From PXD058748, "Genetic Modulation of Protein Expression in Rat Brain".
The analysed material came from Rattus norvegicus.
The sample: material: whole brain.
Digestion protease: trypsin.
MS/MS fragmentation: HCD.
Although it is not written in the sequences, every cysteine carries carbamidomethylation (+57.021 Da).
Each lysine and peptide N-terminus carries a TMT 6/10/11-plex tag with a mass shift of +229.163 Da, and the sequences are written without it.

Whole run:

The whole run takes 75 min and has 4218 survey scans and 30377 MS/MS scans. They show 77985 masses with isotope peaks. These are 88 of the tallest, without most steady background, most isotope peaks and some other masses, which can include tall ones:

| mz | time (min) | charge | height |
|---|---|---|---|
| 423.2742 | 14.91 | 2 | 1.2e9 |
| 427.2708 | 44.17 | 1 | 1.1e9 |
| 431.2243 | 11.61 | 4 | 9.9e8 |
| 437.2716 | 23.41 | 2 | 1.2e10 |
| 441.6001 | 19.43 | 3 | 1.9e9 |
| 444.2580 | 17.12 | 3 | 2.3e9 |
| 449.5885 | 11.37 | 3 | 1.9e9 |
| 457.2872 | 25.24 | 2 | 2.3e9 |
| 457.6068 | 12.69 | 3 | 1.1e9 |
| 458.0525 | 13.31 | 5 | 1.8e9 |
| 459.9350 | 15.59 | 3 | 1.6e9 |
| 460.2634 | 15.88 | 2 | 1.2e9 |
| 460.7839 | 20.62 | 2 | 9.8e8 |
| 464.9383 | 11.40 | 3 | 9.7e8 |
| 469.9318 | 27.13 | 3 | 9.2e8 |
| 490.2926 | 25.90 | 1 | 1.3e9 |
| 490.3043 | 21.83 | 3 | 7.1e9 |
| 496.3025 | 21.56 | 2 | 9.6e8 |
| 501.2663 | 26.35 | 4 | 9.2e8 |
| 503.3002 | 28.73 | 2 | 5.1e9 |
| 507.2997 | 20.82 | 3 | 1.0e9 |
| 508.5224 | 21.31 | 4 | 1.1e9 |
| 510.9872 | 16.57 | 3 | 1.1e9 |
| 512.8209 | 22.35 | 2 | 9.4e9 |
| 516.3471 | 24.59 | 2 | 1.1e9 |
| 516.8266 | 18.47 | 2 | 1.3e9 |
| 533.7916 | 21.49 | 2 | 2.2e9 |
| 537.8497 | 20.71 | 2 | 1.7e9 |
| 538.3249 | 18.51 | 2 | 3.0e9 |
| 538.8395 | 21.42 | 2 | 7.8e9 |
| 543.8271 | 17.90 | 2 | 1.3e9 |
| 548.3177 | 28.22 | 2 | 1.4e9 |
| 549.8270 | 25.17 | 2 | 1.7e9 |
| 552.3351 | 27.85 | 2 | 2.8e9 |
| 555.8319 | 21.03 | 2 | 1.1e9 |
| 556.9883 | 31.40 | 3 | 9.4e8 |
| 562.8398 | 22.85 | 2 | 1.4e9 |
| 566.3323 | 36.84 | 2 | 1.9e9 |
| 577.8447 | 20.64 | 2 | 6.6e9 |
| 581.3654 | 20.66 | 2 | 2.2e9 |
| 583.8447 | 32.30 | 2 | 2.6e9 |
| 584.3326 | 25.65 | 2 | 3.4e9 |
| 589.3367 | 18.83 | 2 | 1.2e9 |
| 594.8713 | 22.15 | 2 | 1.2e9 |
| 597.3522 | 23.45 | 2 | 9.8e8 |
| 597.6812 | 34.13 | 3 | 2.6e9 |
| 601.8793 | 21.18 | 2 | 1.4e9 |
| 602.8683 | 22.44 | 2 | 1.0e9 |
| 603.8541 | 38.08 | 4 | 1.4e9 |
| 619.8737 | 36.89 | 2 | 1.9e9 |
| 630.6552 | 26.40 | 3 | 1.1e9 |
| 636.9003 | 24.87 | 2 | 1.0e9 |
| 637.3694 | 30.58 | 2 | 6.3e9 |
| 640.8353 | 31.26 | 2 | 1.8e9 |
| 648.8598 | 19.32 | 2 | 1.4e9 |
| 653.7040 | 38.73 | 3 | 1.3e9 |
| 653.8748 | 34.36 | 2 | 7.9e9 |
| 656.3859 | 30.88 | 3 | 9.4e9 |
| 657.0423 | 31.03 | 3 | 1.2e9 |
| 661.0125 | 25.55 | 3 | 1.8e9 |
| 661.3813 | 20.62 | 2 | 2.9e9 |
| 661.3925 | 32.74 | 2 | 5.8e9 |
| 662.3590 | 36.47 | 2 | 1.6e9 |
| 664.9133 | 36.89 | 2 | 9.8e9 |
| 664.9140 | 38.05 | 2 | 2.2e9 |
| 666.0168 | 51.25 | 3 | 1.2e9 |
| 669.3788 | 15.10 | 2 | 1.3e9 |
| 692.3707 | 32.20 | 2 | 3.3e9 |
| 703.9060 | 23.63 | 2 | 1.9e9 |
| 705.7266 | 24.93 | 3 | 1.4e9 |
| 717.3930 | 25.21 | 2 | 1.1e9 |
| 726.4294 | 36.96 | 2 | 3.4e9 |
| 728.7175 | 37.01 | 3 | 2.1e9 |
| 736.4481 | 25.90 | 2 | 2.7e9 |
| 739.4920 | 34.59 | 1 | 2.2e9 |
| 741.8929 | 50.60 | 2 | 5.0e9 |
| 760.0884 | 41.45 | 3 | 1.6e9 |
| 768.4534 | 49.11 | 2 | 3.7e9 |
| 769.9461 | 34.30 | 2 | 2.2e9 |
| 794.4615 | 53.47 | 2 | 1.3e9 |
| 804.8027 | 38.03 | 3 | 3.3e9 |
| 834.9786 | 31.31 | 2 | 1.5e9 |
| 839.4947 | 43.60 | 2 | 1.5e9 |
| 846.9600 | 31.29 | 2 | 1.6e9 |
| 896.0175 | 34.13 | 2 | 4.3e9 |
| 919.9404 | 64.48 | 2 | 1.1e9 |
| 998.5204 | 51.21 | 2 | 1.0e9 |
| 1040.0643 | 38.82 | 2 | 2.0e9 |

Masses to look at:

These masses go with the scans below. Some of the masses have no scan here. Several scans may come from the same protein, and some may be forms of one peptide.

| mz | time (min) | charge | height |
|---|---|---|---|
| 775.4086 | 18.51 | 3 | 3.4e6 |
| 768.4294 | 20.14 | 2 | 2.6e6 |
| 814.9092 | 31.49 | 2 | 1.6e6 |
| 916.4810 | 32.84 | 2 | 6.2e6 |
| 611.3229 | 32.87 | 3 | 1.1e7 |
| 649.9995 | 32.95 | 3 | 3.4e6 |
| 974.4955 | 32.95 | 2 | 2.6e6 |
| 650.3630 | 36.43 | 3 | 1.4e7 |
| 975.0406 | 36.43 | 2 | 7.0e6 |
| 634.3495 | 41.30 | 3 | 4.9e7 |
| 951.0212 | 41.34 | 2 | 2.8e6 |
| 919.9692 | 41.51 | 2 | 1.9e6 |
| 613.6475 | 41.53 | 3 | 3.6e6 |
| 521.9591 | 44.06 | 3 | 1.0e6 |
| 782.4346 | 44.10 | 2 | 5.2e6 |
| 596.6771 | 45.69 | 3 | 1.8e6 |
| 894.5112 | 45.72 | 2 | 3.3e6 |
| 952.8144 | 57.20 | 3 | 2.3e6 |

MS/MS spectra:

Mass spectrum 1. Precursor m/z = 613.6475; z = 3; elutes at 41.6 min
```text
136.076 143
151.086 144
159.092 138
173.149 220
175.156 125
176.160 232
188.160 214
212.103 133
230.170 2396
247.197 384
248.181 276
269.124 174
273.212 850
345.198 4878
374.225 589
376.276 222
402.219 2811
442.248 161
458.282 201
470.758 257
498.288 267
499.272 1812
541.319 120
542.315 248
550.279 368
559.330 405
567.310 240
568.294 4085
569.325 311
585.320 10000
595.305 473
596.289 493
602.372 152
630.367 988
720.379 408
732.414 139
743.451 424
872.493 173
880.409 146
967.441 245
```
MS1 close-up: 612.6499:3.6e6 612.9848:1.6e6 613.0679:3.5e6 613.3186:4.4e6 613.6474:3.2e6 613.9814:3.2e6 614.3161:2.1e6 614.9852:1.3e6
Marked peaks:
y4+: 550.279
y6+ +GL: 720.379
y7+ +C: 880.409
y8+ +S: 967.441
b2+ +VE: 458.282
b3+ +T: 559.330
b4+ +A: 630.367
b5+ +L: 743.451
b6+ +E: 872.493
y10-H2O++: 596.289
b3-H2O+: 541.319
a4+: 602.372
intact tag: 230.170
Putative IDs:
1) VETALESCGLNFNR	good

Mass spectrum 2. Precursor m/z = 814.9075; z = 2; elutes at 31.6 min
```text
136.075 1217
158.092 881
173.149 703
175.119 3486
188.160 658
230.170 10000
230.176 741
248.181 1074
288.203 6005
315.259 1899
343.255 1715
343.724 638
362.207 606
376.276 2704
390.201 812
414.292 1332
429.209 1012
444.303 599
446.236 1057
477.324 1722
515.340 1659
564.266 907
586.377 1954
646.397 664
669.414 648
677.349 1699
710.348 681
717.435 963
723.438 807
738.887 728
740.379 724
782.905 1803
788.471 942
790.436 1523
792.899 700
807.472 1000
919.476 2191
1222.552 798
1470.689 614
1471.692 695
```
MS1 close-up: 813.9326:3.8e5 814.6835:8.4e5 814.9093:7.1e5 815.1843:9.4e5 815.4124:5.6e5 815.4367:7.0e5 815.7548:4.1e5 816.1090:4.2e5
Marked peaks:
y1+ +R: 175.119
y2+ +L: 288.203
b1+ +I: 343.255
b2+ +T: 444.303
b4+ +TT: 646.397
b5+ +A: 717.435
b6+ +A: 788.471
y1-NH3+: 158.092
y11-CH4SO+: 1222.552
a1+: 315.259
p-CH4SO++: 782.905
intact tag: 230.170
Putative IDs:
1) ITTTAACMM[Oxidation]DLR	tentative
2) ITTTAACM[Oxidation]MDLR	tentative

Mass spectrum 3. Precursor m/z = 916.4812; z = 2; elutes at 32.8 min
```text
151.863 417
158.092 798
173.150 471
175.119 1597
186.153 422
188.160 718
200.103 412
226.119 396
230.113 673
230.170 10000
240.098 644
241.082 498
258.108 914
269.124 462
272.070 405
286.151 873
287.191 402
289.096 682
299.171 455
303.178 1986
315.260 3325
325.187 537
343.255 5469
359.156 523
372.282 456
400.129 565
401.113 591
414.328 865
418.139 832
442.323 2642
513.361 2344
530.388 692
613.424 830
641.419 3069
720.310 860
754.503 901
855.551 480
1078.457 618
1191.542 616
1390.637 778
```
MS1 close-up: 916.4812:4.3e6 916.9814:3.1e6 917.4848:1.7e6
Marked peaks:
y1+ +R: 175.119
y2+ +Q: 303.178
y5+ +CQE: 720.310
y8+ +TQE: 1078.457
y9+ +L: 1191.542
y11+ +AQ: 1390.637
b1+ +L: 343.255
b2+ +V: 442.323
b3+ +A: 513.361
b4+ +Q: 641.419
b5+ +L: 754.503
b6+ +T: 855.551
y1-NH3+: 158.092
y2-NH3+: 286.151
a1+: 315.260
a2+: 414.328
a4+: 613.424
int(AQ): 200.103
int(TQ): 230.113
int(QE-H2O): 240.098
int(QE): 258.108
int(CQ): 289.096
int(VAQ): 299.171
int(TQE): 359.156
int(QEC-H2O): 400.129
int(QEC): 418.139
intact tag: 230.170
Putative IDs:
1) LVAQLTQECQEQR	firm

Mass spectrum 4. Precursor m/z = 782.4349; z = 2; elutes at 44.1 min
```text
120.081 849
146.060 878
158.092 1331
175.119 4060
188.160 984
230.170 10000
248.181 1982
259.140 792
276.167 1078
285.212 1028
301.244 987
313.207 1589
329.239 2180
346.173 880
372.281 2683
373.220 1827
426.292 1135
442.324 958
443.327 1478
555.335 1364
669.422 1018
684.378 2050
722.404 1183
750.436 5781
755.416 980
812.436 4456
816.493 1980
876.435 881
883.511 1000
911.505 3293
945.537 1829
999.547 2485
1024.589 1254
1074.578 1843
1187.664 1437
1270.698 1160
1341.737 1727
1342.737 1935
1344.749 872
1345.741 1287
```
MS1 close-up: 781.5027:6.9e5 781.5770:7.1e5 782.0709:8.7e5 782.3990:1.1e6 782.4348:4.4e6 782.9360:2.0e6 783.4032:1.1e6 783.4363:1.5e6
Marked peaks:
y1+ +R: 175.119
y2+ +T: 276.167
y8+: 816.493
y9+ +E: 945.537
y10+ +E: 1074.578
y11+ +I: 1187.664
b6+: 876.435
y1-NH3+: 158.092
y2-NH3+: 259.140
y3-NH3+: 346.173
b2-CH4SO+: 426.292
b3-CH4SO+: 555.335
b4-CH4SO+: 684.378
b5-CH4SO+: 755.416
b6-CH4SO+: 812.436
b7-CH4SO+: 911.505
b8-CH4SO+: 1024.589
b10-H2O+: 1270.698
p-CH4SO++: 750.436
intact tag: 230.170
Putative IDs:
1) M[Oxidation]IEEAGVIISTR	firm

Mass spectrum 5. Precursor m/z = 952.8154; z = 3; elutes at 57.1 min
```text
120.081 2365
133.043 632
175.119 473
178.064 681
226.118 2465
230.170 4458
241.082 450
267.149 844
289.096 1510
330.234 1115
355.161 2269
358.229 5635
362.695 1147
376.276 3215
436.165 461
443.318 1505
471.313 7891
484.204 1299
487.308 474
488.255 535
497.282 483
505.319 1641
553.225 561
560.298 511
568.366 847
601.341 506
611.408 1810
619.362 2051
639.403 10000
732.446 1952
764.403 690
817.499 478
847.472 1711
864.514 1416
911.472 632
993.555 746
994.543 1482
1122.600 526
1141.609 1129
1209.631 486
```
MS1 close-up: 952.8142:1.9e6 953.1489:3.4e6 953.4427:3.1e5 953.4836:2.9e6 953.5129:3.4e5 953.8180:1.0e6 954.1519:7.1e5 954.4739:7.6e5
Marked peaks:
y1+ +K: 376.276
y2+ +E: 505.319
y3+ +N: 619.362
y4+ +L: 732.446
y5+ +D: 847.472
y6+ +F: 994.543
y7+ +F: 1141.609
b1+ +Q: 358.229
b2+ +I: 471.313
b3+ +P: 568.366
b4+ +A: 639.403
b6+ +PQ: 864.514
b7+ +E: 993.555
b8+ +E: 1122.600
b9+ +S: 1209.631
y2-H2O+: 487.308
a1+: 330.234
a2+: 443.318
a4+: 611.408
int(PQ): 226.118
int(CQ): 289.096
int(PQE): 355.161
int(CQF): 436.165
int(PQEE): 484.204
imm(F): 120.081
imm(C(cam)): 133.043
intact tag: 230.170
Putative IDs:
1) QIPAPQEESACQFFFDLNEK	firm

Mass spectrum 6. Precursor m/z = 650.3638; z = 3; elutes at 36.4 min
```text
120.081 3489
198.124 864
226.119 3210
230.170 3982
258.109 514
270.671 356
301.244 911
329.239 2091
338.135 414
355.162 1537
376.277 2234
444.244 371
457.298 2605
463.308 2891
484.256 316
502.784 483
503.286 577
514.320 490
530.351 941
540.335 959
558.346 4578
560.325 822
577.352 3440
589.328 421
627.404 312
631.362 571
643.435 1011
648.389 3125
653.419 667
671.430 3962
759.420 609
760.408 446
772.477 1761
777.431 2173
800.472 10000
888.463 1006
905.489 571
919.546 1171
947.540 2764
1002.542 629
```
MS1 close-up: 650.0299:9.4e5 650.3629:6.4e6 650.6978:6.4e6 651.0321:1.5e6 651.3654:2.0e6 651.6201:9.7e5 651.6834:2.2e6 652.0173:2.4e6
Marked peaks:
y1+ +K: 376.277
y2+ +S: 463.308
y3+ +N: 577.352
y4+ +A: 648.389
y5+ +E: 777.431
y6+ +Q: 905.489
y7+ +P: 1002.542
b1+ +V: 329.239
b2+ +Q: 457.298
b3+ +T: 558.346
b4+ +L: 671.430
b5+ +E: 800.472
b6+ +F: 947.540
y3-NH3+: 560.325
y4-NH3+: 631.362
y5-H2O+: 759.420
y5-NH3+: 760.408
y6-NH3+: 888.463
y6-H2O++: 444.244
b3-H2O+: 540.335
b4-H2O+: 653.419
a1+: 301.244
a3+: 530.351
a4+: 643.435
a5+: 772.477
a6+: 919.546
int(PQ-CO): 198.124
int(PQ): 226.119
int(QE): 258.109
int(PQE): 355.162
imm(F): 120.081
intact tag: 230.170
Putative IDs:
1) VQTLEFPQEANSK	firm

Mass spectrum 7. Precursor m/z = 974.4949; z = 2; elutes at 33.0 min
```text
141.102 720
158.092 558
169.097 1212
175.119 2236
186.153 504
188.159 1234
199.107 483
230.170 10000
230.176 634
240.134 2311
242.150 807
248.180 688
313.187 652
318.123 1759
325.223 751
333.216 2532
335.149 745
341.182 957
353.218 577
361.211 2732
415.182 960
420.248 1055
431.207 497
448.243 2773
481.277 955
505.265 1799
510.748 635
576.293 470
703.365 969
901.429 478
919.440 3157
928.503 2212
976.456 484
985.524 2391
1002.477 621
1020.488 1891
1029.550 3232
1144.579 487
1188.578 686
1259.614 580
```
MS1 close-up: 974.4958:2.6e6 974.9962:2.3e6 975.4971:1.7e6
Marked peaks:
y1+ +R: 175.119
y2+ +C: 335.149
y4+ +QI: 576.293
y8+: 928.503
y9+ +T: 1029.550
y10+ +D: 1144.579
b1+ +M: 361.211
b2+ +S: 448.243
b3+ +G: 505.265
b5+ +PT: 703.365
b7+ +TD: 919.440
b8+ +T: 1020.488
b10+ +PA: 1188.578
b11+ +A: 1259.614
y1-NH3+: 158.092
y2-NH3+: 318.123
y3-NH3+: 431.207
b7-H2O+: 901.429
b8-H2O+: 1002.477
a1+: 333.216
a2+: 420.248
int(PA-CO): 141.102
int(PA): 169.097
int(PT): 199.107
int(PAA): 240.134
int(IQ): 242.150
int(AIQ): 313.187
int(TPAA): 341.182
int(PAAI): 353.218
int(PTTD): 415.182
int(PAAIQ): 481.277
intact tag: 230.170
Putative IDs:
1) MSGPTTDTPAAIQICR	firm

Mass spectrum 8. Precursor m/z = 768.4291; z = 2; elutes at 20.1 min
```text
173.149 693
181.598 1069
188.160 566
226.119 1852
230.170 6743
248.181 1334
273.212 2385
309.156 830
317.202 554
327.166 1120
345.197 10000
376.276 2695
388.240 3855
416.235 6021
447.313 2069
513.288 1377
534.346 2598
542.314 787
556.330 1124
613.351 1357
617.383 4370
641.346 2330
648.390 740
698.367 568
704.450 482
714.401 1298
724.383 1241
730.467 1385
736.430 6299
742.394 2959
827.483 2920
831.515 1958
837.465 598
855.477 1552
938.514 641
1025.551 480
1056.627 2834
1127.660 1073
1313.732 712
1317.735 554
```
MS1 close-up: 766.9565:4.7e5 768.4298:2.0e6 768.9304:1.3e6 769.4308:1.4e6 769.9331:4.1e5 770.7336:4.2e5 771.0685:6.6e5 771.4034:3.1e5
Marked peaks:
y1+ +K: 376.276
y2+ +A: 447.313
y3+ +S: 534.346
b1+ +D: 345.197
b2+ +A: 416.235
b3+ +P: 513.288
b4+ +Q: 641.346
b5+ +T: 742.394
b6+ +I: 855.477
y4-CH4SO+: 617.383
y5-CH4SO+: 730.467
y6-CH4SO+: 831.515
y8-CH4SO+: 1056.627
y9-CH4SO+: 1127.660
b5-H2O+: 724.383
b6-H2O+: 837.465
b7-CH4SO+: 938.514
b8-CH4SO+: 1025.551
a1+: 317.202
a2+: 388.240
a4+: 613.351
a5+: 714.401
a6+: 827.483
p-CH4SO++: 736.430
int(PQ): 226.119
int(PQT-H2O): 309.156
int(PQT): 327.166
intact tag: 230.170
Putative IDs:
1) DAPQTIM[Oxidation]SAK	firm

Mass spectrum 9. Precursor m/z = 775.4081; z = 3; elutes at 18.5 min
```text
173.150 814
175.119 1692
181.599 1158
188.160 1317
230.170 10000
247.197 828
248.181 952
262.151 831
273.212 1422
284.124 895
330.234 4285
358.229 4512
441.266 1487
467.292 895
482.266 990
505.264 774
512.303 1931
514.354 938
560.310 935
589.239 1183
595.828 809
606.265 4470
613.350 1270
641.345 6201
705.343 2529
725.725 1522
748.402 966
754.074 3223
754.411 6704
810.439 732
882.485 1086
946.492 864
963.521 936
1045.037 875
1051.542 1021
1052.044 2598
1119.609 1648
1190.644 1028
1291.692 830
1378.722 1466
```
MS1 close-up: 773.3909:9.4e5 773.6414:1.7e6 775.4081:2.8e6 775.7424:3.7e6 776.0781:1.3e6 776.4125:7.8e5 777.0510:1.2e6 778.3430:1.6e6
Marked peaks:
y1+ +R: 175.119
y2+ +S: 262.151
y5+ +PSC: 606.265
y6+ +K: 963.521
y6++: 482.266
y8+ +GV: 1119.609
y8++: 560.310
y9+ +A: 1190.644
y9++: 595.828
y10+ +T: 1291.692
y11+ +S: 1378.722
y13++ +IQ: 810.439
b1+ +Q: 358.229
b2+ +M[Oxidation]: 505.264
b4+ +AE: 705.343
b6+ +IQ: 946.492
y5-NH3+: 589.239
b2-CH4SO+: 441.266
b3-CH4SO+: 512.303
b4-CH4SO+: 641.345
b6-CH4SO+: 882.485
a1+: 330.234
p-CH4SO+++: 754.074
int(GVK): 514.354
intact tag: 230.170
p-CH4SO+++ M+1: 754.411
Putative IDs:
1) QM[Oxidation]AEIQSTAGVKPSCSR	firm

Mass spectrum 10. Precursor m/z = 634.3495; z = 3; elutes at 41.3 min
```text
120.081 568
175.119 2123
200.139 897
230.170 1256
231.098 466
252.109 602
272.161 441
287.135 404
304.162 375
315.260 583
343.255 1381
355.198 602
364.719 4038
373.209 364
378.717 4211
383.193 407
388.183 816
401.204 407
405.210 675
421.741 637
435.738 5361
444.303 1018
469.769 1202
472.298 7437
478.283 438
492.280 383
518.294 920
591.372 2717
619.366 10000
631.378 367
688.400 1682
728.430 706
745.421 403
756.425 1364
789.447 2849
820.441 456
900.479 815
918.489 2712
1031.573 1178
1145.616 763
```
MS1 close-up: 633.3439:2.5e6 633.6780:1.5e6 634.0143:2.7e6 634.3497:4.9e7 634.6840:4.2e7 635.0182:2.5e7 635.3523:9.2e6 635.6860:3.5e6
Marked peaks:
y1+ +R: 175.119
y2+ +E: 304.162
y3+ +T: 405.210
y4+ +I: 518.294
y5+ +I: 631.378
y6+ +G: 688.400
y7+ +T: 789.447
y8+ +E: 918.489
y9+ +I: 1031.573
y10+ +N: 1145.616
b1+ +L: 343.255
b2+ +E: 472.298
b3+ +F: 619.366
b4+ +H: 756.425
b4++: 378.717
b5++ +N: 435.738
b6++ +I: 492.280
y2-NH3+: 287.135
y3-NH3+: 388.183
y8-H2O+: 900.479
a1+: 315.260
a2+: 444.303
a3+: 591.372
a4+: 728.430
int(ET): 231.098
int(HN): 252.109
int(TGI): 272.161
int(IETG): 401.204
imm(F): 120.081
intact tag: 230.170
Putative IDs:
1) LEFHNIETGIITER	firm

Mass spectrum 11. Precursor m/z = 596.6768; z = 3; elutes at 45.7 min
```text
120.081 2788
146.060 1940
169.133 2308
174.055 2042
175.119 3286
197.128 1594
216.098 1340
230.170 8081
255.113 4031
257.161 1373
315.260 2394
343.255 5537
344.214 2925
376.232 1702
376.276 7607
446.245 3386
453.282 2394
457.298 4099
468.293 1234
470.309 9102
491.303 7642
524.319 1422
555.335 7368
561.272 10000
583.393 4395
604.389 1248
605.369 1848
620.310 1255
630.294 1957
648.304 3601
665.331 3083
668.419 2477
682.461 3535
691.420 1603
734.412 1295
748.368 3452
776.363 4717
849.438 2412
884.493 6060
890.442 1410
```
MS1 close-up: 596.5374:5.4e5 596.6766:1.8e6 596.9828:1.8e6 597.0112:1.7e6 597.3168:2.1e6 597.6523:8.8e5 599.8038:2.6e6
Marked peaks:
y1+ +K: 376.276
y2+ +D: 491.303
y3+ +I: 604.389
y4+ +S: 691.420
b1+ +I: 343.255
b3+ +PD: 555.335
b4+ +L: 668.419
b6+ +TD: 884.493
a1+: 315.260
intact tag: 230.170
Putative IDs:
1) IPDLTDVNSIDK	firm

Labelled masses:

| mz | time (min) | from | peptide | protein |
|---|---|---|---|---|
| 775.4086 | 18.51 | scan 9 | QM[Oxidation]AEIQSTAGVKPSCSR | Nrxn1 |
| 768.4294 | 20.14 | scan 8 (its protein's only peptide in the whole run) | DAPQTIM[Oxidation]SAK | Ncoa7 (rests on one peptide) |
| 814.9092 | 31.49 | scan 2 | ITTTAACMM[Oxidation]DLR (site uncertain) | Gabrb1 (or a close relative) |
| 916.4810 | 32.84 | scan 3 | LVAQLTQECQEQR | Plcb3 |
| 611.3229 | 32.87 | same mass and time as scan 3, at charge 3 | LVAQLTQECQEQR | Plcb3 |
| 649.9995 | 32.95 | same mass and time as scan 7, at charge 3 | MSGPTTDTPAAIQICR | Acot7 (or a close relative) |
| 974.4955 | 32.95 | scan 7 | MSGPTTDTPAAIQICR | Acot7 (or a close relative) |
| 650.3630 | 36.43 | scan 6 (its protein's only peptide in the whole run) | VQTLEFPQEANSK | Rab33a (rests on one peptide) |
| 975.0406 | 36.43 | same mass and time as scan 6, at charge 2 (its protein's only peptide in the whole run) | VQTLEFPQEANSK | Rab33a (rests on one peptide) |
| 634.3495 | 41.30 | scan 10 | LEFHNIETGIITER | Nrxn1 |
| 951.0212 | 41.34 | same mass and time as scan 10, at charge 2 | LEFHNIETGIITER | Nrxn1 |
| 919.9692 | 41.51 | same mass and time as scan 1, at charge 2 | VETALESCGLNFNR | Plcb3 |
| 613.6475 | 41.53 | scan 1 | VETALESCGLNFNR | Plcb3 |
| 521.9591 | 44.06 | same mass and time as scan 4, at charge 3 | M[Oxidation]IEEAGVIISTR | Acot7 (or a close relative) |
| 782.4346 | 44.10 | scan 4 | M[Oxidation]IEEAGVIISTR | Acot7 (or a close relative) |
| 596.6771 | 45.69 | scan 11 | IPDLTDVNSIDK | Gabrb1 |
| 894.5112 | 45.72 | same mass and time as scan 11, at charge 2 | IPDLTDVNSIDK | Gabrb1 |
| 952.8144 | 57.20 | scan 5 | QIPAPQEESACQFFFDLNEK | Cwf19l1 |

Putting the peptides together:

- Scans 1 and 3: 2 peptides of 1-phosphatidylinositol 4,5-bisphosphate phosphodiesterase (Plcb3, Q45QJ4). These scans cover residues 191-204 and 1175-1187 of its 1241 residues.
- Scans 2 and 11: 2 peptides of Gamma-aminobutyric acid receptor subunit beta-1 (Gabrb1, P15431). These scans cover residues 155-166 and 440-451 of its 474 residues. 1 of the peptides could also come from a close relative.
- Scans 4 and 7: 2 peptides of Isoform 1 of Cytosolic acyl coenzyme A thioester hydrolase (Acot7, Q64559-1). These scans cover residues 1-16 and 37-48 of its 338 residues. Each could also come from a close relative.
- Scans 9 and 10: 2 peptides of Neurexin-1 (Nrxn1, Q63372). These scans cover residues 681-697 and 865-878 of its 1530 residues.